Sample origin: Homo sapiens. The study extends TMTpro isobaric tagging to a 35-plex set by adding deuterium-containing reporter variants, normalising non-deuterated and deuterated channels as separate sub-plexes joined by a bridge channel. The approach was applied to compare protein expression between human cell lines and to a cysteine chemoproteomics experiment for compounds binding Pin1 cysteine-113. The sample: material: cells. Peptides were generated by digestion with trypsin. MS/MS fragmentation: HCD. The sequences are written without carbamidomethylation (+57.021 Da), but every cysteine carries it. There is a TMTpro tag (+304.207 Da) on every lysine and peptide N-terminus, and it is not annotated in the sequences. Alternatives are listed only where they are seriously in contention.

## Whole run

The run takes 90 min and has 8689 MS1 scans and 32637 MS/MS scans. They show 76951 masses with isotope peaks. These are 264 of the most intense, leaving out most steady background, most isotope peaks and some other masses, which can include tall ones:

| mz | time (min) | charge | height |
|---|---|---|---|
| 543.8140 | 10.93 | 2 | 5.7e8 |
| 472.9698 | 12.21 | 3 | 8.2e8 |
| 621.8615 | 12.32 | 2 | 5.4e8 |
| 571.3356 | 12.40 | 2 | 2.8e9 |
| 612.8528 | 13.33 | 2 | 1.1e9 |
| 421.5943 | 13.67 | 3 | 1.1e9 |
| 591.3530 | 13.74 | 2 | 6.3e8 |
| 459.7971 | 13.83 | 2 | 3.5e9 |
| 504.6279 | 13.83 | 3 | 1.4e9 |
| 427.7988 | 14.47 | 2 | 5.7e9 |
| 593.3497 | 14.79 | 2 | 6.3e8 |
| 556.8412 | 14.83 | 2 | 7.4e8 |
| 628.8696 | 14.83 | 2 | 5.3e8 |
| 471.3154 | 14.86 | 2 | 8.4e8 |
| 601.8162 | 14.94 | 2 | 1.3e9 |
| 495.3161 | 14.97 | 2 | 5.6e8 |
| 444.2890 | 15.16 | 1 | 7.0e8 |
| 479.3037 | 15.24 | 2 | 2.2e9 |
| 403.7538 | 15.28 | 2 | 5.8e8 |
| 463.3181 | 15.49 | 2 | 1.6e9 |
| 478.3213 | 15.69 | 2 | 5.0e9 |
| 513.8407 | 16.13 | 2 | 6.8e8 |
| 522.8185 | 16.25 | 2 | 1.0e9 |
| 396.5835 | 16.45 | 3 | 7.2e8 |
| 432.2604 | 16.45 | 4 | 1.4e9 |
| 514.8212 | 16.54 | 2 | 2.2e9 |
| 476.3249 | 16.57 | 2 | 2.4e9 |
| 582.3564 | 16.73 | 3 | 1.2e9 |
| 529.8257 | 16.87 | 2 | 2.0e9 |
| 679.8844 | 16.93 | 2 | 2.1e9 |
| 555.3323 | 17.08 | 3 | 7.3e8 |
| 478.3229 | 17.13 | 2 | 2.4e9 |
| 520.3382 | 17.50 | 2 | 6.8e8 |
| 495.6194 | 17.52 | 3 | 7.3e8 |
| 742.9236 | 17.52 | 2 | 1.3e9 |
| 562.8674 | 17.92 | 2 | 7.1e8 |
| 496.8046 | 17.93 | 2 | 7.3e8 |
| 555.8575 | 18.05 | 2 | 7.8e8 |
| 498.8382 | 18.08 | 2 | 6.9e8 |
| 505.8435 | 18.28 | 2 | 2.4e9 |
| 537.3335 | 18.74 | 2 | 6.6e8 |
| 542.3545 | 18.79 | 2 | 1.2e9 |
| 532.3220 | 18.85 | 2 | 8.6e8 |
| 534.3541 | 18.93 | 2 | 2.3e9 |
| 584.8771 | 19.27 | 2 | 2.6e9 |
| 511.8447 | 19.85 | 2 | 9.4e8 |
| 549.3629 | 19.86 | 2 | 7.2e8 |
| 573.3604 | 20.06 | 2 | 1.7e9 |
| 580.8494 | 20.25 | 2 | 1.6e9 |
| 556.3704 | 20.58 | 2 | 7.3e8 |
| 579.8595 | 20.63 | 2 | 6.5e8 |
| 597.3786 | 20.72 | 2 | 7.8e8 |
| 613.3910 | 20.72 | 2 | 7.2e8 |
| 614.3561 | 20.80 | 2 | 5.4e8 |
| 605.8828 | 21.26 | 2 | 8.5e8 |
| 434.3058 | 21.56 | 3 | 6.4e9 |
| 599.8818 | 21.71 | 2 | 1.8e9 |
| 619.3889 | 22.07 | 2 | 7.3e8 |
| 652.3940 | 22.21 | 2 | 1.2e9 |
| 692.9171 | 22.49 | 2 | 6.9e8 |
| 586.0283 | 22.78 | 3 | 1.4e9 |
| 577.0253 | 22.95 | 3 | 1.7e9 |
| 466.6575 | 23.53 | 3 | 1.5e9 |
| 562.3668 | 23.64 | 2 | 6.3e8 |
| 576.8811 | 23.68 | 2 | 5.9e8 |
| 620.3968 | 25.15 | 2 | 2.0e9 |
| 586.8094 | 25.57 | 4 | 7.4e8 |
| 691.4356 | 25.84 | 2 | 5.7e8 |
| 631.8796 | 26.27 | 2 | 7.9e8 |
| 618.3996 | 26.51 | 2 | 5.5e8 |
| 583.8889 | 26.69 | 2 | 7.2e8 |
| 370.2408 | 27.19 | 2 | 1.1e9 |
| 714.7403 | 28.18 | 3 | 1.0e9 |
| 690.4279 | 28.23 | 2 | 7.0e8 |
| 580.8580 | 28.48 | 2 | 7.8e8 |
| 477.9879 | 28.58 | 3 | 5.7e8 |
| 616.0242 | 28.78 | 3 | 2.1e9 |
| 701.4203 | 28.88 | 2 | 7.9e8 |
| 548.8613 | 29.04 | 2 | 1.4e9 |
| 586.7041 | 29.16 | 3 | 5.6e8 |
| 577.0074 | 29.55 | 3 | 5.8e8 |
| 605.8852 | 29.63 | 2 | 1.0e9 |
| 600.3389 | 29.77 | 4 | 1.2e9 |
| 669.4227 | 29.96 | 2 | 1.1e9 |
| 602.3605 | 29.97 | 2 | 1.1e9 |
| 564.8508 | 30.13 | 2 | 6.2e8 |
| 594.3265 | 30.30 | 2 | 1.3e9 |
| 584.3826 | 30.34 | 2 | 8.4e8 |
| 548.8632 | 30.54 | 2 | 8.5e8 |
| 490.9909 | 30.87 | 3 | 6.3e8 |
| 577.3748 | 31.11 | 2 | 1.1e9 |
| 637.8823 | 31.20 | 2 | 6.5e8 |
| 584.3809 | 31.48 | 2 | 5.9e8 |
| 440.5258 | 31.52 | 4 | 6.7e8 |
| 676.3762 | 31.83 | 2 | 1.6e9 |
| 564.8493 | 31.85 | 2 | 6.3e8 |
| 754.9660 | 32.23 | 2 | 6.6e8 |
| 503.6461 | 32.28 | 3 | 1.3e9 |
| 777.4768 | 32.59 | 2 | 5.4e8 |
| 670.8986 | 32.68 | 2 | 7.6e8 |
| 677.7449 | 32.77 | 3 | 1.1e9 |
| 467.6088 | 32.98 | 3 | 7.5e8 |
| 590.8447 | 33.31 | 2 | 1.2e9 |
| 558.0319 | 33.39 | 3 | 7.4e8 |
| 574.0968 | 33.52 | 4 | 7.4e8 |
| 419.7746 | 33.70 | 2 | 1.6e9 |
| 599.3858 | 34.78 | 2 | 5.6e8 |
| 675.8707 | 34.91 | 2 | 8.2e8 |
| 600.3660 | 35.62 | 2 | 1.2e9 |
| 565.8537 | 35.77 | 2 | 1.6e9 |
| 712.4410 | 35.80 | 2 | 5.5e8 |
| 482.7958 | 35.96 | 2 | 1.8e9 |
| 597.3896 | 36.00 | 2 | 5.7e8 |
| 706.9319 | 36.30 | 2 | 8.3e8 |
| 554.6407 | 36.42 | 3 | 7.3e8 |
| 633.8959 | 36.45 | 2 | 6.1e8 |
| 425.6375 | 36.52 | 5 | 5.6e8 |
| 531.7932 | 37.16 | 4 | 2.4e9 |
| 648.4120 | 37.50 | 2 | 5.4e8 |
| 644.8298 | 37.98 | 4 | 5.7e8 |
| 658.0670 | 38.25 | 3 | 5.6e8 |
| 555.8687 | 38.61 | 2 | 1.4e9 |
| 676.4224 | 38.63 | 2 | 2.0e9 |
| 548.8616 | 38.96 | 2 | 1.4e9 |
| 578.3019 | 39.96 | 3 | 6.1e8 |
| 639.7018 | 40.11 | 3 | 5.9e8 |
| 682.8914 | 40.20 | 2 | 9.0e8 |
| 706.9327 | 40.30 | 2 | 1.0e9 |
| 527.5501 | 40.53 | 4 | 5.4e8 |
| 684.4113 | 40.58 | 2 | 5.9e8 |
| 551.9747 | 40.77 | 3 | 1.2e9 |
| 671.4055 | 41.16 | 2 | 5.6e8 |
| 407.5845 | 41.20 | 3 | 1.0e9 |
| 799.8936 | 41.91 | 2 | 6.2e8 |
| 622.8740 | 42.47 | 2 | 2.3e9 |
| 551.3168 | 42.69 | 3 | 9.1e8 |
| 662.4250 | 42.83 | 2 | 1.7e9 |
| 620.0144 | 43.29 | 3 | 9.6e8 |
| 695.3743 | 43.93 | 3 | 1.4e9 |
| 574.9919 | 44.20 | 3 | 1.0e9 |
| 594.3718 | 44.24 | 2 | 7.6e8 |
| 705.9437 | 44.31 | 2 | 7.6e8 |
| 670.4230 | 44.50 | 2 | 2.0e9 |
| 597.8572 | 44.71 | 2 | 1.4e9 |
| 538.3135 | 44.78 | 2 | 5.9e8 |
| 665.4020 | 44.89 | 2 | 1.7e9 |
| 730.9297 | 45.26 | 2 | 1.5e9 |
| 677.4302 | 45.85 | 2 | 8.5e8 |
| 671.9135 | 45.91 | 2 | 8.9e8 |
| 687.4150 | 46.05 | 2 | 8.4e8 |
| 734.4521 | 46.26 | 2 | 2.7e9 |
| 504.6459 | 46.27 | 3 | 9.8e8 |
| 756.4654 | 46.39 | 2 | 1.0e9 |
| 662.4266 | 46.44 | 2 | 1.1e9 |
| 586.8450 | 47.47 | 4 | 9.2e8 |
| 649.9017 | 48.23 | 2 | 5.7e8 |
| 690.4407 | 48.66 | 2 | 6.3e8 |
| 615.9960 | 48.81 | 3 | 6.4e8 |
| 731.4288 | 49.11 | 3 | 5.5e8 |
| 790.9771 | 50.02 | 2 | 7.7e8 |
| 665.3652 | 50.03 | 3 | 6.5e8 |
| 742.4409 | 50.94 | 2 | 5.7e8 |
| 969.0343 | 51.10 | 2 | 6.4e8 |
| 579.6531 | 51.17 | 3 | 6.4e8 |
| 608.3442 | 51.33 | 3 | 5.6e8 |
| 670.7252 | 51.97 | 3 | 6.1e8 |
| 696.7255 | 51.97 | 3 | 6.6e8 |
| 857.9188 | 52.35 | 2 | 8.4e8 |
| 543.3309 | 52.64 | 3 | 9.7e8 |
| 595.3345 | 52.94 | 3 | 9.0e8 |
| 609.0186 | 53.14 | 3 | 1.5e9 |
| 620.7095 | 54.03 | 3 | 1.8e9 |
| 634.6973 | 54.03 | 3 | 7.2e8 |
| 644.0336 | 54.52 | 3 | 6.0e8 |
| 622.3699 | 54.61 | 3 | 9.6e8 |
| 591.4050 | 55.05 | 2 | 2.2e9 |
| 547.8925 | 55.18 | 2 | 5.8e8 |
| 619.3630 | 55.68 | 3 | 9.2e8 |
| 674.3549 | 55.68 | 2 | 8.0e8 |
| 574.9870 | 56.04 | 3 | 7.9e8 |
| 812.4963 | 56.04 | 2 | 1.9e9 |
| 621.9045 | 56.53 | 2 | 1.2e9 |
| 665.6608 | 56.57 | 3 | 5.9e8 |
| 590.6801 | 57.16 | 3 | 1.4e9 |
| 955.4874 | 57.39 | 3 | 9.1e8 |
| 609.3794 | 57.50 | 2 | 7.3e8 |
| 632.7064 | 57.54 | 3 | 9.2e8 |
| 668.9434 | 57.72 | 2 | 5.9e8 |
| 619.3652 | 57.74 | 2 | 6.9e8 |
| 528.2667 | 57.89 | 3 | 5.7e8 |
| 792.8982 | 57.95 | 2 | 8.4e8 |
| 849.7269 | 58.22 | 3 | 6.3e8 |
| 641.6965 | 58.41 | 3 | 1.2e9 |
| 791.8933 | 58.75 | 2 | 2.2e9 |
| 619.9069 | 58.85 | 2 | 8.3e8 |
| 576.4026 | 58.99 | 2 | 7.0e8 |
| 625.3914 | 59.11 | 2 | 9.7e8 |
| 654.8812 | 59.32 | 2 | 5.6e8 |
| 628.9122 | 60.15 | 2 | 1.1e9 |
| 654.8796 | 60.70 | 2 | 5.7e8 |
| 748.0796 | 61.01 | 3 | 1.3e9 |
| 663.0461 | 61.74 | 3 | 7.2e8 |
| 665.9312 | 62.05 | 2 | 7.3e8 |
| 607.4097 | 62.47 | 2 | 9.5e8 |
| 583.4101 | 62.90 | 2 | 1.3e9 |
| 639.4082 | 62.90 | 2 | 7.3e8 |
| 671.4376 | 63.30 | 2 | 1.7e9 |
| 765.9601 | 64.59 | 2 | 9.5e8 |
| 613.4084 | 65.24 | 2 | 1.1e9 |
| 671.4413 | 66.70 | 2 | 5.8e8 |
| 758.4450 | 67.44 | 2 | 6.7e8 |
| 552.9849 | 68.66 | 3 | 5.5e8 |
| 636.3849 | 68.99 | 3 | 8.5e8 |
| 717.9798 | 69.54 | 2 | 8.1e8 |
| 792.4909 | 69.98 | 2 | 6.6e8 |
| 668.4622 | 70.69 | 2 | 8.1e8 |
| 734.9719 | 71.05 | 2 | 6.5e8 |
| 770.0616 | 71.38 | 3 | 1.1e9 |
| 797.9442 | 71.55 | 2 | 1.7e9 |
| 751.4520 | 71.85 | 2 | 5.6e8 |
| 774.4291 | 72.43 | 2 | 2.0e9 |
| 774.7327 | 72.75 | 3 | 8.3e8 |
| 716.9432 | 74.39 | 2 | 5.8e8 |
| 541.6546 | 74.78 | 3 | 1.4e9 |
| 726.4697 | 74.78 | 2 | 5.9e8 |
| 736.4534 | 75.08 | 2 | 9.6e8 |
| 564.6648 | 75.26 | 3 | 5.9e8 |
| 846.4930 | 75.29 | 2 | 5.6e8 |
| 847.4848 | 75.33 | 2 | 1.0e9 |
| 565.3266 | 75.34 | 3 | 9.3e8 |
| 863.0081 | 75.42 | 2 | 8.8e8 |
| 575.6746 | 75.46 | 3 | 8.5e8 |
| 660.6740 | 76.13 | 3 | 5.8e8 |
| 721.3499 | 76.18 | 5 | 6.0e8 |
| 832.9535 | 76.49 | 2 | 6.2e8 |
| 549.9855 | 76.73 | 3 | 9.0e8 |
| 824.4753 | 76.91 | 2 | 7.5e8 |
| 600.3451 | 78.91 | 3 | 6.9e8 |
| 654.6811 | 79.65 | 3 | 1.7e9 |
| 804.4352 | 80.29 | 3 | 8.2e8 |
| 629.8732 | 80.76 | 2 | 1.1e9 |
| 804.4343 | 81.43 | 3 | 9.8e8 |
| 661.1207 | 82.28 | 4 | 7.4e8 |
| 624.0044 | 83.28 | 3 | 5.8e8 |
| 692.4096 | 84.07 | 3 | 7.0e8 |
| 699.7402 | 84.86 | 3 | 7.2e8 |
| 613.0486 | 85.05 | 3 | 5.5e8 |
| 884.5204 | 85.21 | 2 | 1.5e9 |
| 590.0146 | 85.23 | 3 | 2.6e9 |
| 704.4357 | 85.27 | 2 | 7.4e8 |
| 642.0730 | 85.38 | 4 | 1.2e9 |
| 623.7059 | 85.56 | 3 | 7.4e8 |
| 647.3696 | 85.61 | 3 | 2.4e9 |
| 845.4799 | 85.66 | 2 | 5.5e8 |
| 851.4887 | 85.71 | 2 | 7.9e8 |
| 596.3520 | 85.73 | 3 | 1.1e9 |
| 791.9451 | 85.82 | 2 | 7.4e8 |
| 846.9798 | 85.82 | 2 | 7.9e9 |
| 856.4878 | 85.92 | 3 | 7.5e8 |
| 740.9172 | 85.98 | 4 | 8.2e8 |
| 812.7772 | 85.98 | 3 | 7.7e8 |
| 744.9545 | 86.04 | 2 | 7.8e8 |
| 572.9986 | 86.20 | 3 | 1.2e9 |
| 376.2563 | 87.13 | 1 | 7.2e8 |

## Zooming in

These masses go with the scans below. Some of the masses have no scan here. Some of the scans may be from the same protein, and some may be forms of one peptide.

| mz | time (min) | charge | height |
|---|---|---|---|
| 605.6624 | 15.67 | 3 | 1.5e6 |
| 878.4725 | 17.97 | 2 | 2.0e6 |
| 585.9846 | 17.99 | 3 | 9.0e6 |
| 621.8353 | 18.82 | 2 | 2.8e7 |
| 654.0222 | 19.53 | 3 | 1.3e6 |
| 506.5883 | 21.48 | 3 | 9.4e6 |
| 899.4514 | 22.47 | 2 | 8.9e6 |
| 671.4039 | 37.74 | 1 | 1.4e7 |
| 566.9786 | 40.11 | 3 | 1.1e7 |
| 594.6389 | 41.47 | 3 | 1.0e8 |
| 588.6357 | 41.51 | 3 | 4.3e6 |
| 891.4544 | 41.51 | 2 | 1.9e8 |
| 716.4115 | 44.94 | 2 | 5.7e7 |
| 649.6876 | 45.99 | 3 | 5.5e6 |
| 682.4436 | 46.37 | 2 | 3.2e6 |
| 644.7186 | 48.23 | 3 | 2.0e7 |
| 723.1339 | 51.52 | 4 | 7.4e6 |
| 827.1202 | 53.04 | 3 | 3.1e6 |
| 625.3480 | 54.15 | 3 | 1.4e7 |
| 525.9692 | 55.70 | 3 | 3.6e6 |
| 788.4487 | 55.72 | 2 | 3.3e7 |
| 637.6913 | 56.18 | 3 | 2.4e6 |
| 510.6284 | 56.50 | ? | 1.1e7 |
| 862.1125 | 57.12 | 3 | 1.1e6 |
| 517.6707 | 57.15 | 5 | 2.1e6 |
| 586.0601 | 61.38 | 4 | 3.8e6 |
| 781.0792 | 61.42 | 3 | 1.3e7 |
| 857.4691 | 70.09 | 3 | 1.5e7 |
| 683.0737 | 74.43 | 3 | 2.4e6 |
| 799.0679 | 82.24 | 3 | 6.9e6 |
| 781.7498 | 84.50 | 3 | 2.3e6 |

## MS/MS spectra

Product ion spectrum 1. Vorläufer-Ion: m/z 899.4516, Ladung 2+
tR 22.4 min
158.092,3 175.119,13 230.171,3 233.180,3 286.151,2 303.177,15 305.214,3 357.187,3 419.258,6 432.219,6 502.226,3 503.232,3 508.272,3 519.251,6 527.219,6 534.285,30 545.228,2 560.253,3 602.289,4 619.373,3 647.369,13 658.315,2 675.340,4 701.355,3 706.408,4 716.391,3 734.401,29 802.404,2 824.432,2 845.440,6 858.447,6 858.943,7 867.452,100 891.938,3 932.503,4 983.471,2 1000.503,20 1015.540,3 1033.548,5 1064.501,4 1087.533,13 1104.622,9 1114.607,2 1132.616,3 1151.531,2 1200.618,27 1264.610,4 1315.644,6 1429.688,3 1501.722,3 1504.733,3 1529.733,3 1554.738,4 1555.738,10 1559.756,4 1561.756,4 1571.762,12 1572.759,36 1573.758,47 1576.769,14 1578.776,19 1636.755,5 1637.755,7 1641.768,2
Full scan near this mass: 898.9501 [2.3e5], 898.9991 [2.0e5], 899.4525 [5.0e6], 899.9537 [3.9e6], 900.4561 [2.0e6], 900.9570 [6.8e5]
Rank 1: NDLSPTTVM[+15.9949]SEGAR
Chance of being right: 99%
What each peak is:
* 158.092 = y1-17
* 175.119 = y1
* 286.151 = y3-17
* 303.177 = y3
* 305.214 = tag ion
* 419.258 = b1
* 432.219 = y4
* 502.226 = y5-17
* 519.251 = y5
* 534.285 = b2
* 602.289 = y6-64
* 619.373 = a3
* 647.369 = b3
* 701.355 = y7-64
* 706.408 = a4
* 716.391 = b4-18
* 734.401 = b4
* 802.404 = y8-64
* 867.452 = precursor-64^2
* 932.503 = b6
* 1000.503 = y10-64
* 1015.540 = b7-18
* 1033.548 = b7
* 1064.501 = y10
* 1087.533 = y11-64
* 1104.622 = a8
* 1114.607 = b8-18
* 1132.616 = b8
* 1151.531 = y11
* 1200.618 = y12-64
* 1264.610 = y12
* 1315.644 = y13-64

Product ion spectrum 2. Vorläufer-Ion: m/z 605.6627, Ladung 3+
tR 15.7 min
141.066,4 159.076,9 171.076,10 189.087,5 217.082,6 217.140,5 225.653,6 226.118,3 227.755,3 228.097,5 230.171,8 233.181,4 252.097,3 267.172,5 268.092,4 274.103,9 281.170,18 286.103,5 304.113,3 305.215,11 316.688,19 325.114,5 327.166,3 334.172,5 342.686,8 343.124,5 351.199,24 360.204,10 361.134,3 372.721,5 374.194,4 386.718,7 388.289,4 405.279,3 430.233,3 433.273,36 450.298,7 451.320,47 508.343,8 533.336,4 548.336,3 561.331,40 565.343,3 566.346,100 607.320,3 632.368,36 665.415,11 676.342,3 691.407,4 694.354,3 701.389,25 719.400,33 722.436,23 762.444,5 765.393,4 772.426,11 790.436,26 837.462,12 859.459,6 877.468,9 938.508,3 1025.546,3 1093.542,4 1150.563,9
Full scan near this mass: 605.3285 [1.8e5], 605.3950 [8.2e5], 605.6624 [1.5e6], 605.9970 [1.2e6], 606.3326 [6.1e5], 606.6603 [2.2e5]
Rank 1: QQASASTDGVDK
Chance of being right: 99%
What each peak is:
* 141.066 = int. AS-18
* 159.076 = int. AS
* 171.076 = int. ST-18
* 189.087 = int. ST
* 217.082 = int. TD
* 274.103 = int. TDG
* 286.103 = int. STD-18
* 304.113 = int. STD
* 305.215 = tag ion
* 361.134 = int. STDG
* 405.279 = a1
* 433.273 = b1
* 451.320 = y1
* 533.336 = a2
* 548.336 = y2-18
* 561.331 = b2
* 566.346 = y2
* 632.368 = b3
* 665.415 = y3
* 691.407 = a4
* 701.389 = b4-18
* 719.400 = b4
* 722.436 = y4
* 762.444 = a5
* 772.426 = b5-18
* 790.436 = b5
* 837.462 = y5
* 859.459 = b6-18
* 877.468 = b6
* 938.508 = y6
* 1025.546 = y7
* 1093.542 = b8
* 1150.563 = b9

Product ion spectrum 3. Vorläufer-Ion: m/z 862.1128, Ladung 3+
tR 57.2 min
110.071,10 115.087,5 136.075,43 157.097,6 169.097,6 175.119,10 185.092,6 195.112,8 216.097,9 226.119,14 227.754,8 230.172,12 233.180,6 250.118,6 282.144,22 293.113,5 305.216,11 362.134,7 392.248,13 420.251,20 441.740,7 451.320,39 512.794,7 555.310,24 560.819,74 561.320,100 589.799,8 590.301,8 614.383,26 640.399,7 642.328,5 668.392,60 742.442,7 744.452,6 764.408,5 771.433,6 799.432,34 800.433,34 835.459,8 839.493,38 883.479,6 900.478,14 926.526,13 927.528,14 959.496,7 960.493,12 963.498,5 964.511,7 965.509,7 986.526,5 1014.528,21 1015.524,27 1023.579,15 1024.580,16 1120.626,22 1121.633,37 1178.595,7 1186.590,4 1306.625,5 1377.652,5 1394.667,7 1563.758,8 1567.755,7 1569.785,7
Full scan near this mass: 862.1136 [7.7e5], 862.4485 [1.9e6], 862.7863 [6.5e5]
Rank 1: SYLMTNYESAPPSPQYK
Chance of being right: 99%
What each peak is:
* 136.075 = imm(Y)
* 157.097 = int. PS-28
* 169.097 = int. AP
* 185.092 = int. PS
* 195.112 = int. PP
* 216.097 = int. TN
* 226.119 = int. PQ
* 282.144 = int. PPS
* 293.113 = int. YE
* 305.216 = tag ion
* 392.248 = b1
* 420.251 = y4^2
* 451.320 = y1
* 555.310 = b2
* 560.819 = y7^2
* 561.320 = y7^2 iso1
* 614.383 = y2
* 640.399 = a3
* 668.392 = b3
* 742.442 = y3
* 799.432 = b4
* 800.433 = b4 iso1
* 839.493 = y4
* 900.478 = b5
* 926.526 = y5
* 927.528 = y5 iso1
* 986.526 = a6
* 1014.528 = b6
* 1015.524 = y15^2
* 1023.579 = y6
* 1024.580 = y6 iso1
* 1120.626 = y7
* 1306.625 = b8

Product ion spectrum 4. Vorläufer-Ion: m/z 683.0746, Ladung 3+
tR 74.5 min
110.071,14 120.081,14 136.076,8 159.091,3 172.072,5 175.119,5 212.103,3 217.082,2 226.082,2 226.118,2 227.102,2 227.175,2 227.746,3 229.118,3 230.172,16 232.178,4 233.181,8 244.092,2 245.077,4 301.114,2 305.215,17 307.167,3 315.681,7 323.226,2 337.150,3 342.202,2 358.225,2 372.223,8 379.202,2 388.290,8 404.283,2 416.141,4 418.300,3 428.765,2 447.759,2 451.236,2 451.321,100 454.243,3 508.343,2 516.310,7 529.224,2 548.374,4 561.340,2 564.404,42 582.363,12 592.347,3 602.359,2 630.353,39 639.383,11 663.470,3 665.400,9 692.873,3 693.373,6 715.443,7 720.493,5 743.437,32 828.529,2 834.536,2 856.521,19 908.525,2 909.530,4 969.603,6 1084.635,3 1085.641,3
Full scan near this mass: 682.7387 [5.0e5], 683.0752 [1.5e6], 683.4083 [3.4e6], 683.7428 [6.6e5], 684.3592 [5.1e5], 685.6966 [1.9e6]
Rank 1: PNNLLLDENGVLK
Chance of being right: 99%
What each peak is:
* 172.072 = int. NG
* 217.082 = int. DE-28
* 226.082 = int. EN-18
* 227.175 = int. LL
* 229.118 = int. LD
* 244.092 = int. EN
* 245.077 = int. DE
* 301.114 = int. ENG
* 305.215 = tag ion
* 342.202 = int. LLD
* 416.141 = int. DENG
* 451.321 = y1
* 516.310 = b2
* 564.404 = y2
* 602.359 = a3
* 630.353 = b3
* 663.470 = y3
* 715.443 = a4
* 720.493 = y4
* 743.437 = b4
* 828.529 = a5
* 834.536 = y5
* 856.521 = b5
* 969.603 = b6
* 1084.635 = b7
* 1085.641 = b7 iso1

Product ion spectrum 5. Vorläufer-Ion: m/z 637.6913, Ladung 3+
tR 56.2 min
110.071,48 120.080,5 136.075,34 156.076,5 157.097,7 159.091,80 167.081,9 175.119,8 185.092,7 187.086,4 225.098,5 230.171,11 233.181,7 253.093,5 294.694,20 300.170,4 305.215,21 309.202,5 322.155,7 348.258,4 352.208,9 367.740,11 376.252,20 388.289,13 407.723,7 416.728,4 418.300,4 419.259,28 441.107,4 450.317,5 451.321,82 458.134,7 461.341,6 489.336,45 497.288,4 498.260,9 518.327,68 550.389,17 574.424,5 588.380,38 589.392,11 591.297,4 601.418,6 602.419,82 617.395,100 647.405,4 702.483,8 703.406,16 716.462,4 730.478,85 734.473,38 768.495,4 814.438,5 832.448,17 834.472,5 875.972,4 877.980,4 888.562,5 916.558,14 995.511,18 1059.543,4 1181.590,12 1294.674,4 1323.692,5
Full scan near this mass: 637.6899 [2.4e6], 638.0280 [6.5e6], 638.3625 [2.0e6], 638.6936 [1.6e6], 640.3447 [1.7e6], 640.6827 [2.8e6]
Rank 1: NVVIWYEDHK
Chance of being right: 99%
What each peak is:
* 110.071 = imm(H)
* 136.075 = imm(Y)
* 159.091 = imm(W)
* 225.098 = int. DH-28
* 253.093 = int. DH
* 294.694 = y2^2
* 300.170 = int. IW
* 305.215 = tag ion
* 352.208 = y3^2
* 407.723 = y4-18^2
* 416.728 = y4^2
* 419.259 = b1
* 451.321 = y1
* 498.260 = y5^2
* 518.327 = b2
* 588.380 = y2
* 591.297 = y6^2
* 617.395 = b3
* 702.483 = a4
* 703.406 = y3
* 730.478 = b4
* 814.438 = y4-18
* 832.448 = y4
* 888.562 = a5
* 916.558 = b5
* 995.511 = y5
* 1181.590 = y6
* 1294.674 = y7
* 1323.692 = b8

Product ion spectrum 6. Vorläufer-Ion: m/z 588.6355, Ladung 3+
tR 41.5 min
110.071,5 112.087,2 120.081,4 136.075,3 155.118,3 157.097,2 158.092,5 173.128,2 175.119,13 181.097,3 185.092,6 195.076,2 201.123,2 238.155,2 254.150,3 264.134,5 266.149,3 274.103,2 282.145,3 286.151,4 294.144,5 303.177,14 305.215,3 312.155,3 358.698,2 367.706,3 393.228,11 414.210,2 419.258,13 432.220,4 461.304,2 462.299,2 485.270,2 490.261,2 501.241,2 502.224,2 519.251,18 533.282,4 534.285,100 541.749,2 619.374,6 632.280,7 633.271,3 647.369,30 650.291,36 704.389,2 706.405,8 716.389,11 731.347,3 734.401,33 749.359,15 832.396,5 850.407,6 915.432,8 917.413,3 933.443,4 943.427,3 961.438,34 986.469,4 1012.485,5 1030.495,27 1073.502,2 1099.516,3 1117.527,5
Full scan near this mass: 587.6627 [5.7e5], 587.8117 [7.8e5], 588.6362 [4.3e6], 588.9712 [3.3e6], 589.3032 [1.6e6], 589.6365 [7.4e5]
Relative to scan 1, this peptide measures about 34.00 Da lighter. Recurring here: scan 1's b1, b2, b3, b4, y1, y3, y4 and y5. Moved by the same mass: that scan's y10 to 1030.495, y11 to 1117.527.
Rank 1: NDLSPT[-18.0106]TVMSEGAR
Chance of being right: 70%
Other possibilities: NDLSPTT[-18.0106]VMSEGAR 20%
What each peak is (first sequence):
* 112.087 = imm(R-17)
* 157.097 = int. SP-28
* 158.092 = y1-17
* 173.128 = int. LS-28
* 175.119 = y1
* 181.097 = int. PT[-18.0106]
* 185.092 = int. SP
* 201.123 = int. LS
* 264.134 = int. PT[-18.0106]T-18
* 274.103 = int. SEG
* 282.145 = int. PT[-18.0106]T
* 286.151 = y3-17
* 303.177 = y3
* 305.215 = tag ion
* 414.210 = y4-18
* 419.258 = b1
* 432.220 = y4
* 501.241 = y5-18
* 502.224 = y5-17
* 519.251 = y5
* 534.285 = b2
* 619.374 = a3
* 632.280 = y6-18
* 633.271 = y6-17
* 647.369 = b3
* 650.291 = y6
* 706.405 = a4
* 716.389 = b4-18
* 731.347 = y7-18
* 734.401 = b4
* 749.359 = y7
* 832.396 = y8-18
* 850.407 = y8
* 915.432 = y9-18
* 933.443 = y9
* 1012.485 = y10-18
* 1030.495 = y10
* 1099.516 = y11-18
* 1117.527 = y11

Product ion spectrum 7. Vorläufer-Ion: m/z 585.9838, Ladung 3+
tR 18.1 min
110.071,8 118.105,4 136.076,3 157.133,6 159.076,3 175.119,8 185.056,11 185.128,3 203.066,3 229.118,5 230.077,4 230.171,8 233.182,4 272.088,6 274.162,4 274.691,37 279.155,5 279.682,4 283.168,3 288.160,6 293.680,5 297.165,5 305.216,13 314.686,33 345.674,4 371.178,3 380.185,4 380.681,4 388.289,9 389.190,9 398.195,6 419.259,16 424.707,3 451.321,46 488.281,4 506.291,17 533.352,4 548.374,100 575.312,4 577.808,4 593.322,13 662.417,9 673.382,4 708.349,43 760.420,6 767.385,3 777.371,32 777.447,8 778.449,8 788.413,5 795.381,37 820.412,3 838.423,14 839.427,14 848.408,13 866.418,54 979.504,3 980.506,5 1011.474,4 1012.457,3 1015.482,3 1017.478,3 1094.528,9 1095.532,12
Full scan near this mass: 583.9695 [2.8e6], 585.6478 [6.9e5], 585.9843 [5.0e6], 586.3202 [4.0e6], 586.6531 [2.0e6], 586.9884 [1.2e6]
Rank 1: NSSDSAIDNPK
Chance of being right: 99%
What each peak is:
* 157.133 = int. AI-28
* 159.076 = int. SA
* 185.056 = int. SD-18
* 185.128 = int. AI
* 203.066 = int. SD
* 229.118 = int. ID
* 230.077 = int. DN
* 274.691 = y2^2
* 305.216 = tag ion
* 419.259 = b1
* 451.321 = y1
* 488.281 = b2-18
* 506.291 = b2
* 548.374 = y2
* 575.312 = b3-18
* 593.322 = b3
* 662.417 = y3
* 708.349 = b4
* 760.420 = y4-17
* 767.385 = a5
* 777.371 = b5-18
* 777.447 = y4
* 795.381 = b5
* 838.423 = a6
* 839.427 = a6 iso1
* 848.408 = b6-18
* 866.418 = b6
* 979.504 = b7
* 1094.528 = b8

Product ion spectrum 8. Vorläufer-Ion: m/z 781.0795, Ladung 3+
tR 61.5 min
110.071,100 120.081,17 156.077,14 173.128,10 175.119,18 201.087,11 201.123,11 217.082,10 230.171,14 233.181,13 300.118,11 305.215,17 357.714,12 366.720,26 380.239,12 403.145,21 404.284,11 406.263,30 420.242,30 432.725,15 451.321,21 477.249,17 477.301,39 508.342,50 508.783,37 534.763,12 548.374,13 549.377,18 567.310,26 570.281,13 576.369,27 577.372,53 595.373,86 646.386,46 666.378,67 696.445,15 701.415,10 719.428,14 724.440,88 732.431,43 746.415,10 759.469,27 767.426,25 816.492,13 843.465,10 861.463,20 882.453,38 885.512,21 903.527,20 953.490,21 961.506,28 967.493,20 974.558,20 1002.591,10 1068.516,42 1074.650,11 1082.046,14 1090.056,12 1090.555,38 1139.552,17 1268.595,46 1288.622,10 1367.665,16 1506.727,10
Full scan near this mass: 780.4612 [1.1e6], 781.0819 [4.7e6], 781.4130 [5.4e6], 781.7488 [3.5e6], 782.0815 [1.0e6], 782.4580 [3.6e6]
Rank 1: DFVTDADAEVLEHSGK
Chance of being right: 99%
What each peak is:
* 110.071 = imm(H)
* 120.081 = imm(F)
* 173.128 = int. VT-28
* 201.087 = int. AE
* 201.123 = int. VT
* 217.082 = int. TD
* 305.215 = tag ion
* 357.714 = y4-18^2
* 366.720 = y4^2
* 403.145 = int. TDAD
* 420.242 = b1
* 451.321 = y1
* 508.342 = y2
* 567.310 = b2
* 595.373 = y3
* 666.378 = b3
* 732.431 = y4
* 767.426 = b4
* 843.465 = y5-18
* 882.453 = b5
* 953.490 = b6
* 974.558 = y6
* 1068.516 = b7
* 1139.552 = b8
* 1268.595 = b9
* 1367.665 = b10

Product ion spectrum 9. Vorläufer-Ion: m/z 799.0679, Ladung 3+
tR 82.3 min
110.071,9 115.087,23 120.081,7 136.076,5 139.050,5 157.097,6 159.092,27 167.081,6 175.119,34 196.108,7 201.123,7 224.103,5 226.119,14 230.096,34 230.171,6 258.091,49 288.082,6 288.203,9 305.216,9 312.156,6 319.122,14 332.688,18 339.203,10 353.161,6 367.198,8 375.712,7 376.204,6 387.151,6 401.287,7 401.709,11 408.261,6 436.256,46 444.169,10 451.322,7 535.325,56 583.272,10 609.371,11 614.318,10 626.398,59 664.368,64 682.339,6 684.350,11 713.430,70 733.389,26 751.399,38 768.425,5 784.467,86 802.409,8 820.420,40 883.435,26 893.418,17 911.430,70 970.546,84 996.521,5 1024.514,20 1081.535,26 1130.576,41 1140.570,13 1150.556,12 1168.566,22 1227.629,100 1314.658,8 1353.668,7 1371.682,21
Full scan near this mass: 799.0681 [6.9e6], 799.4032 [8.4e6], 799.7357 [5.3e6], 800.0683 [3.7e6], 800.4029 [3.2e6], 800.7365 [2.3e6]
Rank 1: MVESCLGSPCWASPQLLR
Chance of being right: 99%
What each peak is:
* 159.092 = imm(W)
* 175.119 = y1
* 226.119 = int. PQ
* 230.096 = int. PC-28
* 258.091 = int. PC
* 288.203 = y2
* 305.216 = tag ion
* 339.203 = int. PQL
* 401.287 = y3
* 408.261 = a1
* 436.256 = b1
* 444.169 = int. PCW
* 535.325 = b2
* 609.371 = y5-17
* 614.318 = y10^2
* 626.398 = y5
* 664.368 = b3
* 713.430 = y6
* 733.389 = b4-18
* 751.399 = b4
* 784.467 = y7
* 883.435 = a5
* 893.418 = b5-18
* 911.430 = b5
* 970.546 = y8
* 996.521 = a6
* 1024.514 = b6
* 1081.535 = b7
* 1130.576 = y9
* 1140.570 = a8
* 1150.556 = b8-18
* 1168.566 = b8
* 1227.629 = y10
* 1314.658 = y11
* 1353.668 = y12-18
* 1371.682 = y12

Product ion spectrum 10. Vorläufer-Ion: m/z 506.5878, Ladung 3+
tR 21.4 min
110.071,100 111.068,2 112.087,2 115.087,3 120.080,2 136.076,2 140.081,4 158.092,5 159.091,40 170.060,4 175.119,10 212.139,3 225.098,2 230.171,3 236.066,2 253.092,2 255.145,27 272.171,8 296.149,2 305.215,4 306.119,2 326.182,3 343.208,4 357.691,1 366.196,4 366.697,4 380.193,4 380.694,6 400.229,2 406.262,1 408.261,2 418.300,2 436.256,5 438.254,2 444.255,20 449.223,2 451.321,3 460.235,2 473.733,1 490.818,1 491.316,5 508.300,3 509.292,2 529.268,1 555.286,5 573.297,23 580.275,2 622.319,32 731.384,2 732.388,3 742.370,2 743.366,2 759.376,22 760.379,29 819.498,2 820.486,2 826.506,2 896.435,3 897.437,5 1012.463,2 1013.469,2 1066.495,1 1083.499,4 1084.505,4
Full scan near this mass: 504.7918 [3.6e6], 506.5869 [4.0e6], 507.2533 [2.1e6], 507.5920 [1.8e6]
Rank 1: MADHWETAPR
Chance of being right: 99%
What each peak is:
* 110.071 = imm(H)
* 112.087 = imm(R-17)
* 158.092 = y1-17
* 159.091 = imm(W)
* 175.119 = y1
* 225.098 = int. DH-28
* 253.092 = int. DH
* 255.145 = y2-17
* 272.171 = y2
* 305.215 = tag ion
* 326.182 = y3-17
* 343.208 = y3
* 380.193 = b4^2
* 408.261 = a1
* 436.256 = b1
* 444.255 = y4
* 555.286 = y5-18
* 573.297 = y5
* 622.319 = b3
* 731.384 = a4
* 759.376 = b4
* 896.435 = y7

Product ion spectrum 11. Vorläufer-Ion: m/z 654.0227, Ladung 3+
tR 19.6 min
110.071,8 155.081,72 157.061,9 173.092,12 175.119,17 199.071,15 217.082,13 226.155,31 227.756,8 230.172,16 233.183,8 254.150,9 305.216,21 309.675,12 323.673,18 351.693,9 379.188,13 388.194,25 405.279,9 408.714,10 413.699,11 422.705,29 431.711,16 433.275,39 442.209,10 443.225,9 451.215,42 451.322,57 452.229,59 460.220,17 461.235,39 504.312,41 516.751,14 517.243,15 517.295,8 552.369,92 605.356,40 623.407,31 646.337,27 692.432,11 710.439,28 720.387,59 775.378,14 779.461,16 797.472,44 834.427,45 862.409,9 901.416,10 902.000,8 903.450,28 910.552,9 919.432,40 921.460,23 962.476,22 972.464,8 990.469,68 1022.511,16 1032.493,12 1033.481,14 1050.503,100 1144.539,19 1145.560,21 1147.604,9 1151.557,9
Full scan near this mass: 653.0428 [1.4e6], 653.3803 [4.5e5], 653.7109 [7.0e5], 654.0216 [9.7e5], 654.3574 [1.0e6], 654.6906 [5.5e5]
Rank 1: QATDNSEISSATK
Chance of being right: 99%
What each peak is:
* 155.081 = int. AT-18
* 173.092 = int. AT
* 199.071 = int. TD-18
* 217.082 = int. TD
* 305.216 = tag ion
* 405.279 = a1
* 433.275 = b1
* 451.322 = y1
* 504.312 = b2
* 552.369 = y2
* 605.356 = b3
* 623.407 = y3
* 692.432 = y4-18
* 710.439 = y4
* 720.387 = b4
* 779.461 = y5-18
* 797.472 = y5
* 834.427 = b5
* 903.450 = b6-18
* 910.552 = y6
* 921.460 = b6
* 1022.511 = a7
* 1032.493 = b7-18
* 1033.481 = b7-17
* 1050.503 = b7

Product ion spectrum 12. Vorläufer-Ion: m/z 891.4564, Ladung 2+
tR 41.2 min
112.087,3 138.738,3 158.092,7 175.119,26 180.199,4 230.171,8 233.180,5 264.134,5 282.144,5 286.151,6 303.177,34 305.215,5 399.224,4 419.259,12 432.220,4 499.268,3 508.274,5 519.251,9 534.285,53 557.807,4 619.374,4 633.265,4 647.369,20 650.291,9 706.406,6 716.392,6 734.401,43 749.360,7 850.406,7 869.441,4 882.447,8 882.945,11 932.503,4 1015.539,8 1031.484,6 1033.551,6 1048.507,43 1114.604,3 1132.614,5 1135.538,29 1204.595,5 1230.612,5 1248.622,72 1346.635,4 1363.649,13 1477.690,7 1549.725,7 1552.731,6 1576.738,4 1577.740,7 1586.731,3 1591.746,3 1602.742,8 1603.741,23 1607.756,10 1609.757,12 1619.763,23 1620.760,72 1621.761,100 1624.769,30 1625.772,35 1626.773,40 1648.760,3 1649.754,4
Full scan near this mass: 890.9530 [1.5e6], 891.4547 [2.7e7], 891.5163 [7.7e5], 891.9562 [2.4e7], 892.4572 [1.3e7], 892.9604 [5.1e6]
Relative to scan 1, the neutral mass is about 15.99 Da lighter. Recurring here: that scan's b4, b6, b7, b8, y1, y3, y4 and y5. Moved by the same mass: that scan's y10 to 1048.507, y11 to 1135.538, y12 to 1248.622.
Rank 1: NDLSPTTVMSEGAR
Chance of being right: 99%
What each peak is:
* 112.087 = imm(R-17)
* 158.092 = y1-17
* 175.119 = y1
* 286.151 = y3-17
* 303.177 = y3
* 305.215 = tag ion
* 399.224 = int. LSPT
* 419.259 = b1
* 432.220 = y4
* 519.251 = y5
* 534.285 = b2
* 619.374 = a3
* 633.265 = y6-17
* 647.369 = b3
* 650.291 = y6
* 706.406 = a4
* 716.392 = b4-18
* 734.401 = b4
* 749.360 = y7
* 850.406 = y8
* 882.447 = precursor-18^2
* 882.945 = precursor-17^2
* 932.503 = b6
* 1015.539 = b7-18
* 1031.484 = y10-17
* 1033.551 = b7
* 1048.507 = y10
* 1114.604 = b8-18
* 1132.614 = b8
* 1135.538 = y11
* 1230.612 = y12-18
* 1248.622 = y12
* 1346.635 = y13-17
* 1363.649 = y13

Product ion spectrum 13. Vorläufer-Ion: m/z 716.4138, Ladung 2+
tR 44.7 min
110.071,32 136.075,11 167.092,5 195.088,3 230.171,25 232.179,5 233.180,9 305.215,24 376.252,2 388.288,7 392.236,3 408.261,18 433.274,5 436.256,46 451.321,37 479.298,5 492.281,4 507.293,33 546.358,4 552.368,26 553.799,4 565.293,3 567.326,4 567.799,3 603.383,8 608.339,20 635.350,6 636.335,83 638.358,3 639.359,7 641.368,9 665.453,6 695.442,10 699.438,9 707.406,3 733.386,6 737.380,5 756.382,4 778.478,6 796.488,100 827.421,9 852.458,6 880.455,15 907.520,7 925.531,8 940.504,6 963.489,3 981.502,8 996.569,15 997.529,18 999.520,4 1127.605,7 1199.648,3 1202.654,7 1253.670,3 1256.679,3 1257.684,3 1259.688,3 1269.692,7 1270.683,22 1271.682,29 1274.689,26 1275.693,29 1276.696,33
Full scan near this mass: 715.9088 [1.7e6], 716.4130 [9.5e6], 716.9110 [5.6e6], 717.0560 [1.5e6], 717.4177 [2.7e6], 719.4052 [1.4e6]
Rank 1: MAEPFTK
Chance of being right: 99%
What each peak is:
* 305.215 = tag ion
* 408.261 = a1
* 436.256 = b1
* 451.321 = y1
* 479.298 = a2
* 507.293 = b2
* 552.368 = y2
* 608.339 = a3
* 636.335 = b3
* 699.438 = y3
* 707.406 = precursor-18^2
* 733.386 = b4
* 778.478 = y4-18
* 796.488 = y4
* 852.458 = a5
* 880.455 = b5
* 907.520 = y5-18
* 925.531 = y5
* 963.489 = b6-18
* 981.502 = b6
* 996.569 = y6

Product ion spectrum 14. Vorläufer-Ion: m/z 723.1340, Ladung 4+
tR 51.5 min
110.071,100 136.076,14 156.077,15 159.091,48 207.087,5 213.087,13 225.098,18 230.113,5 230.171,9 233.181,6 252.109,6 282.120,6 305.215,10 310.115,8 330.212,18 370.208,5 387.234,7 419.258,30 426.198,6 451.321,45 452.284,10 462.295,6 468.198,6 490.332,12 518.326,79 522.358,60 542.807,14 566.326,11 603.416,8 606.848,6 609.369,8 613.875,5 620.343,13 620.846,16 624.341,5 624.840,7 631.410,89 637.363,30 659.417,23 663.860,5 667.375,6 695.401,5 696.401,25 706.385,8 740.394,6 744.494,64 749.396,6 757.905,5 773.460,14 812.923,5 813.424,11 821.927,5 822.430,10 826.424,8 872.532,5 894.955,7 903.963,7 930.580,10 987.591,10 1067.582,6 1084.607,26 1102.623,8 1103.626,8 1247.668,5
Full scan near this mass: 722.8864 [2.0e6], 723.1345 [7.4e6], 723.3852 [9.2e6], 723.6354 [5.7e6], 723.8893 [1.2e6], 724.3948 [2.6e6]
Rank 1: NVIIWGN[+0.9840]HSSTQYPDVNHAK
Chance of being right: 98%
What each peak is:
* 110.071 = imm(H)
* 136.076 = imm(Y)
* 159.091 = imm(W)
* 207.087 = int. HS-18
* 213.087 = int. PD
* 225.098 = int. HS
* 230.113 = int. TQ
* 252.109 = int. NH
* 305.215 = tag ion
* 310.115 = int. GN[+0.9840]H
* 330.212 = y3^2
* 387.234 = y4^2
* 419.258 = b1
* 426.198 = int. PDVN
* 451.321 = y1
* 490.332 = a2
* 518.326 = b2
* 522.358 = y2
* 542.807 = y7^2
* 603.416 = a3
* 620.343 = b8^2
* 620.846 = b8^2 iso1
* 624.341 = y8^2
* 624.840 = y8^2 iso1
* 631.410 = b3
* 659.417 = y3
* 663.860 = b9^2
* 744.494 = b4
* 757.905 = b11^2
* 773.460 = y4
* 812.923 = b12-18^2
* 813.424 = b12-17^2
* 821.927 = b12^2
* 822.430 = b12^2 iso1
* 872.532 = y5
* 894.955 = b13-17^2
* 930.580 = b5
* 987.591 = b6
* 1067.582 = y7-17
* 1084.607 = y7
* 1102.623 = b7
* 1103.626 = b7 iso1
* 1247.668 = y8

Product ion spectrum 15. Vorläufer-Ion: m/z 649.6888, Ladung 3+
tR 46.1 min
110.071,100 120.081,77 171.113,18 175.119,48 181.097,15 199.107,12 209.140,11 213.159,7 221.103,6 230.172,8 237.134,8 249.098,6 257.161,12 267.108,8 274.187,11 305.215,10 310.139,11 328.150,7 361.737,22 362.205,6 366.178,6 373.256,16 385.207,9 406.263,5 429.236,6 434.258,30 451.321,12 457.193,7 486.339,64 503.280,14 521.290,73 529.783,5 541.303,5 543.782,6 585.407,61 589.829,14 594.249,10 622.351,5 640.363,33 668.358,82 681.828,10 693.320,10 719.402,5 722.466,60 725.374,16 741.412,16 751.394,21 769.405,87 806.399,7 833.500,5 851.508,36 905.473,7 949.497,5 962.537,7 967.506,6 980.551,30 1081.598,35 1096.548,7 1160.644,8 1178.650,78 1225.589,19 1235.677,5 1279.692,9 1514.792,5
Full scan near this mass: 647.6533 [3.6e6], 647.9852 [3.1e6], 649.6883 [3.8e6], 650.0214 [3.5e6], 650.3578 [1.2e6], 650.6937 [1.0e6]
Rank 1: ESFTPTEEHVLVVR
Chance of being right: 99%
What each peak is:
* 110.071 = imm(H)
* 120.081 = imm(F)
* 171.113 = int. TP-28
* 175.119 = y1
* 181.097 = int. TP-18
* 199.107 = int. TP
* 209.140 = int. HV-28
* 213.159 = int. VL
* 237.134 = int. HV
* 249.098 = int. EH-18
* 257.161 = y2-17
* 267.108 = int. EH
* 274.187 = y2
* 305.215 = tag ion
* 310.139 = int. PTE-18
* 328.150 = int. PTE
* 361.737 = y6^2
* 366.178 = int. EHV
* 373.256 = y3
* 406.263 = a1
* 434.258 = b1
* 457.193 = int. PTEE
* 486.339 = y4
* 503.280 = b2-18
* 521.290 = b2
* 541.303 = y9^2
* 585.407 = y5
* 589.829 = y10^2
* 594.249 = int. PTEEH
* 668.358 = b3
* 681.828 = b9^2
* 693.320 = int. PTEEHV
* 722.466 = y6
* 741.412 = a4
* 751.394 = b4-18
* 769.405 = b4
* 833.500 = y7-18
* 851.508 = y7
* 949.497 = b6-18
* 962.537 = y8-18
* 967.506 = b6
* 980.551 = y8
* 1081.598 = y9
* 1096.548 = b7
* 1160.644 = y10-18
* 1178.650 = y10
* 1225.589 = b8
* 1279.692 = y11

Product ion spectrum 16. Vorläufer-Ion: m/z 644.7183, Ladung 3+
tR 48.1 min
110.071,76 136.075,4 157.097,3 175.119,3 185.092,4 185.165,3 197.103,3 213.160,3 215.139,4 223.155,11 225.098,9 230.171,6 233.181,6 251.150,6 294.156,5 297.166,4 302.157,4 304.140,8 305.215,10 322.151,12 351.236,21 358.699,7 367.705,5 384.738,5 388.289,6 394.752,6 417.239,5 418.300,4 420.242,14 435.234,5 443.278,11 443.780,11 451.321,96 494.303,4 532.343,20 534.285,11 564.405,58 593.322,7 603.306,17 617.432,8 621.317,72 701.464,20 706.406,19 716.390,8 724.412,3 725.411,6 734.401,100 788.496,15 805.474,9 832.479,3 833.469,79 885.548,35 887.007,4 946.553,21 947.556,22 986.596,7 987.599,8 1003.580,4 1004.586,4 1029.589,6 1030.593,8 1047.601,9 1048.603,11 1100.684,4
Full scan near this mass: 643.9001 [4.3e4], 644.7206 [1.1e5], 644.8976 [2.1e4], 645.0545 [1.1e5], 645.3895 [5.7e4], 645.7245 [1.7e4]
Rank 1: DNSLVLTPSHIK
Chance of being right: 99%
What each peak is:
* 110.071 = imm(H)
* 157.097 = int. PS-28
* 185.092 = int. PS
* 185.165 = int. LV-28
* 197.103 = int. SH-28
* 213.160 = int. LV
* 215.139 = int. LT
* 223.155 = int. HI-28
* 225.098 = int. SH
* 251.150 = int. HI
* 304.140 = int. PSH-18
* 305.215 = tag ion
* 322.151 = int. PSH
* 351.236 = y3^2
* 394.752 = y4^2
* 420.242 = b1
* 435.234 = int. PSHI
* 443.278 = y5^2
* 443.780 = y5^2 iso1
* 451.321 = y1
* 534.285 = b2
* 564.405 = y2
* 593.322 = a3
* 603.306 = b3-18
* 621.317 = b3
* 701.464 = y3
* 706.406 = a4
* 716.390 = b4-18
* 734.401 = b4
* 788.496 = y4
* 805.474 = a5
* 833.469 = b5
* 885.548 = y5
* 946.553 = b6
* 947.556 = b6 iso1
* 986.596 = y6
* 987.599 = y6 iso1
* 1029.589 = b7-18
* 1047.601 = b7
* 1048.603 = b7 iso1

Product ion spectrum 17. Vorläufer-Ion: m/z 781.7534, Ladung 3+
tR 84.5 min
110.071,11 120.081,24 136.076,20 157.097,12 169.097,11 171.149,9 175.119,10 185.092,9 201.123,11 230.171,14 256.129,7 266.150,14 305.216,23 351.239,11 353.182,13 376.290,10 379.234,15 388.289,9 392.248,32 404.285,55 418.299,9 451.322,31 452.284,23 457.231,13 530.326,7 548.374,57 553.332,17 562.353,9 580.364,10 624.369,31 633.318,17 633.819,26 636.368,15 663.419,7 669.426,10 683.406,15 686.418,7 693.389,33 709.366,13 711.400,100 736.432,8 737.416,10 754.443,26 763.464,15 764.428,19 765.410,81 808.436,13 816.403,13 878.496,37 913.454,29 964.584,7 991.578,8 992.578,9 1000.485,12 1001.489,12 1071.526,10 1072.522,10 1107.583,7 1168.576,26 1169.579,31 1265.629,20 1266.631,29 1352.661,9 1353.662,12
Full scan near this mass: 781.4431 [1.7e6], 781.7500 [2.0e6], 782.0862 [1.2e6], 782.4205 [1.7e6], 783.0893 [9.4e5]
Rank 1: SPFEIISPPASPPEMVGQR
Chance of being right: 99%
What each peak is:
* 120.081 = imm(F)
* 175.119 = y1
* 256.129 = int. PAS
* 266.150 = int. PPA
* 305.216 = tag ion
* 353.182 = int. SPPA
* 392.248 = b1
* 457.231 = y8^2
* 633.318 = y12^2
* 633.819 = y12^2 iso1
* 636.368 = b3
* 737.416 = a4
* 765.410 = b4
* 816.403 = y7
* 878.496 = b5
* 913.454 = y8
* 991.578 = b6
* 992.578 = b6 iso1
* 1000.485 = y9
* 1001.489 = y9 iso1
* 1071.526 = y10
* 1072.522 = y10 iso1
* 1168.576 = y11
* 1169.579 = y11 iso1
* 1265.629 = y12
* 1266.631 = y12 iso1
* 1352.661 = y13
* 1353.662 = y13 iso1

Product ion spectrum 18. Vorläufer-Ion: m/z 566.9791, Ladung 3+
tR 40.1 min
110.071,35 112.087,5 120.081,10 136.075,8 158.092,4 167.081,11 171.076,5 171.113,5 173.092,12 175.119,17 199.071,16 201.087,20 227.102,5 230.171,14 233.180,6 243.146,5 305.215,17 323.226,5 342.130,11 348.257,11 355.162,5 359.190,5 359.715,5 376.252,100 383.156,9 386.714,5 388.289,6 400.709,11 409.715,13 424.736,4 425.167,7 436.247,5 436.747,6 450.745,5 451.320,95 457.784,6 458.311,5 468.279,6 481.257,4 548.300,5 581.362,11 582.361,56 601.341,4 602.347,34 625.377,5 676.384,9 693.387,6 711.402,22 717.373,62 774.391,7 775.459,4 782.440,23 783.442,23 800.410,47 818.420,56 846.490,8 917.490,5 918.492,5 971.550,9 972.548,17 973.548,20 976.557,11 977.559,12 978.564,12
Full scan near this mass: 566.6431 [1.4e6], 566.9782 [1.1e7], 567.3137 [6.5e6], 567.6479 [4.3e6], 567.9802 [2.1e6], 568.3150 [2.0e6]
Rank 1: APEDTVAEMK
Chance of being right: 99%
What each peak is:
* 171.113 = int. VA
* 173.092 = int. AE-28
* 201.087 = int. AE
* 227.102 = int. PE
* 305.215 = tag ion
* 342.130 = int. PED
* 348.257 = a1
* 376.252 = b1
* 451.320 = y1
* 582.361 = y2
* 602.347 = b3
* 693.387 = y3-18
* 711.402 = y3
* 717.373 = b4
* 782.440 = y4
* 783.442 = y4 iso1
* 800.410 = b5-18
* 818.420 = b5
* 917.490 = b6
* 918.492 = b6 iso1

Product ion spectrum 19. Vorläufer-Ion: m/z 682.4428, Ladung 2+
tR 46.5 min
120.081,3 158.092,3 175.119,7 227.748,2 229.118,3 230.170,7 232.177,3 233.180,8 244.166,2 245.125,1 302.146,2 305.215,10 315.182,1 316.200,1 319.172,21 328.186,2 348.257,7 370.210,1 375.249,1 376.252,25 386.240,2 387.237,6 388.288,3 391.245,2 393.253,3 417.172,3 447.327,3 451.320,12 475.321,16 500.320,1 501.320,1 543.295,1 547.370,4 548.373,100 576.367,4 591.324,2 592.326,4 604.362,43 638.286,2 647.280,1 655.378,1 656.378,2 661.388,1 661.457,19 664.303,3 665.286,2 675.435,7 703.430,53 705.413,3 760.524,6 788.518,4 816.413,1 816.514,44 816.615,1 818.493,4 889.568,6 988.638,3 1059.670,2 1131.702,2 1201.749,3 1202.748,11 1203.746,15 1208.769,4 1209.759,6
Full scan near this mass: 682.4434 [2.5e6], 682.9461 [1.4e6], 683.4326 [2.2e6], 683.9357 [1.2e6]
Rank 1: AVEVLPK
Chance of being right: 99%
What each peak is:
* 229.118 = int. VE
* 305.215 = tag ion
* 328.186 = int. VEV
* 348.257 = a1
* 376.252 = b1
* 447.327 = a2
* 451.320 = y1
* 475.321 = b2
* 548.373 = y2
* 576.367 = a3
* 604.362 = b3
* 661.457 = y3
* 675.435 = a4
* 703.430 = b4
* 760.524 = y4
* 788.518 = a5
* 816.514 = b5
* 889.568 = y5
* 988.638 = y6

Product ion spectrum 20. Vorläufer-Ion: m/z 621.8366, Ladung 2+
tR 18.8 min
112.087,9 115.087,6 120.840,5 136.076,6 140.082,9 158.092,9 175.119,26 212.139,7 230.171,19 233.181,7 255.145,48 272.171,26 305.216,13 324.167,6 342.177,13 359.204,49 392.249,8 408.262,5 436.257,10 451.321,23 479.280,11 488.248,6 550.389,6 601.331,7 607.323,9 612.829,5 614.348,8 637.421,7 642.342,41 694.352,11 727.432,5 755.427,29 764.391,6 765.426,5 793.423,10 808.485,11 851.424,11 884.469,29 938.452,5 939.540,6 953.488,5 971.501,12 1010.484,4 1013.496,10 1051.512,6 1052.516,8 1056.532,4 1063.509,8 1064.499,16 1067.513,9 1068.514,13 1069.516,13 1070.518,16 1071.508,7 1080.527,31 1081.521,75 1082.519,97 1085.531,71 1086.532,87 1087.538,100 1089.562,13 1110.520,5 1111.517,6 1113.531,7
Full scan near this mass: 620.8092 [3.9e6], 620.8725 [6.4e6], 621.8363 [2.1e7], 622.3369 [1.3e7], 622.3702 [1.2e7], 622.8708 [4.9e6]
Rank 1: SSYLESPR
Chance of being right: 99%
What each peak is:
* 112.087 = imm(R-17)
* 136.076 = imm(Y)
* 158.092 = y1-17
* 175.119 = y1
* 255.145 = y2-17
* 272.171 = y2
* 305.216 = tag ion
* 342.177 = y3-17
* 359.204 = y3
* 392.249 = b1
* 479.280 = b2
* 488.248 = y4
* 601.331 = y5
* 612.829 = precursor-18^2
* 614.348 = a3
* 642.342 = b3
* 727.432 = a4
* 755.427 = b4
* 764.391 = y6
* 851.424 = y7
* 884.469 = b5
* 953.488 = b6-18
* 971.501 = b6

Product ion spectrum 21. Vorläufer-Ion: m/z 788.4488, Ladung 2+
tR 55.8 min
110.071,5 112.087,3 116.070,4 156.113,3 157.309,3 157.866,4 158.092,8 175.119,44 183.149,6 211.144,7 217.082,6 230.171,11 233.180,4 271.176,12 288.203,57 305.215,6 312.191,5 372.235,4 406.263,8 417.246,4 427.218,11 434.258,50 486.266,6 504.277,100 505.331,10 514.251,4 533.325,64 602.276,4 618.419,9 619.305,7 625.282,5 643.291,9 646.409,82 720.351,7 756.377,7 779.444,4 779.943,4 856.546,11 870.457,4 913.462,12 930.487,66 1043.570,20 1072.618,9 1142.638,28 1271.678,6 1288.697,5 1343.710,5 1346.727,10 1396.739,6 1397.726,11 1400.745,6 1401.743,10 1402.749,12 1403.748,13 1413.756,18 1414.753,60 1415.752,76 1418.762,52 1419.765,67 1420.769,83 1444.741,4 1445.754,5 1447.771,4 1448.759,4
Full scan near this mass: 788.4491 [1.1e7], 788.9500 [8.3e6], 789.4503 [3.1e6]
Rank 1: EVIPITDSELR
Chance of being right: 99%
What each peak is:
* 112.087 = imm(R-17)
* 158.092 = y1-17
* 175.119 = y1
* 183.149 = int. IP-28
* 211.144 = int. IP
* 217.082 = int. TD
* 271.176 = y2-17
* 288.203 = y2
* 305.215 = tag ion
* 312.191 = int. PIT
* 406.263 = a1
* 417.246 = y3
* 427.218 = int. PITD
* 434.258 = b1
* 486.266 = y4-18
* 504.277 = y4
* 505.331 = a2
* 514.251 = int. PITDS
* 533.325 = b2
* 602.276 = y5-17
* 618.419 = a3
* 619.305 = y5
* 643.291 = int. PITDSE
* 646.409 = b3
* 720.351 = y6
* 779.444 = precursor-18^2
* 779.943 = precursor-18^2 iso1
* 856.546 = b5
* 913.462 = y8-17
* 930.487 = y8
* 1043.570 = y9
* 1072.618 = b7
* 1142.638 = y10
* 1288.697 = b9

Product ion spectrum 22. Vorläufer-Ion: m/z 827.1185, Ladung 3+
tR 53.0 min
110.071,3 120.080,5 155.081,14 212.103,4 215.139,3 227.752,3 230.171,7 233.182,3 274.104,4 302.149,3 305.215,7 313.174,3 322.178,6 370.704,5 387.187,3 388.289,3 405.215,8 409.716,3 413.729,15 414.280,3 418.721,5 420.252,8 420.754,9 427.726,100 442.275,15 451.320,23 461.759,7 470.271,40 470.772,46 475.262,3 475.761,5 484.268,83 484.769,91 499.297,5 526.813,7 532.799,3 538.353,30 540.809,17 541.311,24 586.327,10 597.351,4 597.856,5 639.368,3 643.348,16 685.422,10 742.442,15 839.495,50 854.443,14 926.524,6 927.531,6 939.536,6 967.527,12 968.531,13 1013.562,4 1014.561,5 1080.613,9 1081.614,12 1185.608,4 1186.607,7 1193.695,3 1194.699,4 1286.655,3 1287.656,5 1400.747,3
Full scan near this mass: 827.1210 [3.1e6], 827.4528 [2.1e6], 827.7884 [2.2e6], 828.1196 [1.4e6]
Rank 1: HGSGPNIILTGDSSPGFSK
Chance of being right: 99%
What each peak is:
* 110.071 = imm(H)
* 120.080 = imm(F)
* 155.081 = int. GP
* 212.103 = int. PN
* 215.139 = int. LT
* 274.104 = int. TGD
* 302.149 = int. PGF
* 305.215 = tag ion
* 313.174 = b4-18^2
* 322.178 = b4^2
* 370.704 = b5^2
* 387.187 = int. LTGD
* 414.280 = a1
* 418.721 = b6-18^2
* 420.252 = y5^2
* 420.754 = y5^2 iso1
* 427.726 = b6^2
* 442.275 = b1
* 451.320 = y1
* 475.262 = b7-18^2
* 484.268 = b7^2
* 484.769 = b7^2 iso1
* 499.297 = b2
* 538.353 = y2
* 540.809 = b8^2
* 586.327 = b3
* 597.351 = b9^2
* 597.856 = b9^2 iso1
* 639.368 = b10-17^2
* 643.348 = b4
* 685.422 = y3
* 742.442 = y4
* 839.495 = y5
* 854.443 = b6
* 926.524 = y6
* 927.531 = y6 iso1
* 939.536 = a7
* 967.527 = b7
* 968.531 = b7 iso1
* 1013.562 = y7
* 1014.561 = y7 iso1
* 1080.613 = b8
* 1185.608 = y9
* 1193.695 = b9
* 1194.699 = b9 iso1
* 1286.655 = y10

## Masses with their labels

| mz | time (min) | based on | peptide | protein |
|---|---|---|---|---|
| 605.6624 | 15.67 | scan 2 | QQASASTDGVDK | ATRX |
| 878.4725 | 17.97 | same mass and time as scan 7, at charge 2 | NSSDSAIDNPK | ATRX |
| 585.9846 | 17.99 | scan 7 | NSSDSAIDNPK | ATRX |
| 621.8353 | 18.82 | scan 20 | SSYLESPR | YLPM1 |
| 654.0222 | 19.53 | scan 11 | QATDNSEISSATK | ATRX |
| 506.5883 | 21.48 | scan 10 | MADHWETAPR | YLPM1 |
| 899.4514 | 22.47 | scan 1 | NDLSPTTVM[+15.9949]SEGAR | BLVRB |
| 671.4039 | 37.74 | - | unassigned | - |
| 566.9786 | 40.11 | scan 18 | APEDTVAEMK | MAP1A |
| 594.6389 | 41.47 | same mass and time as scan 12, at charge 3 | NDLSPTTVMSEGAR | BLVRB |
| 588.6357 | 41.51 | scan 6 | NDLSPT[-18.0106]TVMSEGAR (site uncertain) | BLVRB |
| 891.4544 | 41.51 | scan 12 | NDLSPTTVMSEGAR | BLVRB |
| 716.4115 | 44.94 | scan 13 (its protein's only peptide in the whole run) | MAEPFTK | XPO5 (rests on one peptide) |
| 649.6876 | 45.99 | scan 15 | ESFTPTEEHVLVVR | SMPD4 |
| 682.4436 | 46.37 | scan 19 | AVEVLPK | GSN |
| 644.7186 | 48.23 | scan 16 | DNSLVLTPSHIK | CDK7 |
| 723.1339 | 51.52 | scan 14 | NVIIWGN[+0.9840]HSSTQYPDVNHAK | MDH1 |
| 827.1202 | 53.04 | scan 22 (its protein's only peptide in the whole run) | HGSGPNIILTGDSSPGFSK | CRTC2 (rests on one peptide) |
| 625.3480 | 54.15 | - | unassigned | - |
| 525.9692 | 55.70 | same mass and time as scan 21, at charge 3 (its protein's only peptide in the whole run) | EVIPITDSELR | PPP4R3B (rests on one peptide) |
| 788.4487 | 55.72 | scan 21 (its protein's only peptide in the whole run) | EVIPITDSELR | PPP4R3B (rests on one peptide) |
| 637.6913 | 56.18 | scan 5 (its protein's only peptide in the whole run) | NVVIWYEDHK | ZNF653 (rests on one peptide) |
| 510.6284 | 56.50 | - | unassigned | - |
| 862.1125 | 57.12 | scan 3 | SYLMTNYESAPPSPQYK | GGCT |
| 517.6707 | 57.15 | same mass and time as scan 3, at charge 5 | SYLMTNYESAPPSPQYK | GGCT |
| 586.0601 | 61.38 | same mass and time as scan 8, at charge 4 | DFVTDADAEVLEHSGK | ATRX |
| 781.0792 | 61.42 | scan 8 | DFVTDADAEVLEHSGK | ATRX |
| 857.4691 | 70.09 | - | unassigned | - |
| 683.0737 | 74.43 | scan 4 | PNNLLLDENGVLK | CDK7 |
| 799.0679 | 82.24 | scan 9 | MVESCLGSPCWASPQLLR | LAS1L |
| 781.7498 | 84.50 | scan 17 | SPFEIISPPASPPEMVGQR | MAP1A |

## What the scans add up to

- Scans 2, 7, 8 and 11: 4 peptides of Transcriptional regulator ATRX (ATRX, P46100). These scans cover residues 376-388, 702-712, 912-923 and 2004-2019 of its 2492 residues.
- Scans 4 and 16: 2 peptides of Cyclin-dependent kinase 7 (CDK7, P50613). These scans cover residues 104-115 and 140-152 of its 346 residues.
- Scans 10 and 20: 2 peptides of YLP motif-containing protein 1 (YLPM1, P49750). These scans cover residues 751-758 and 1983-1992 of its 2146 residues.
- Scans 17 and 18: 2 peptides of Microtubule-associated protein 1A (MAP1A, P78559). These scans cover residues 1510-1519 and 1791-1809 of its 2803 residues.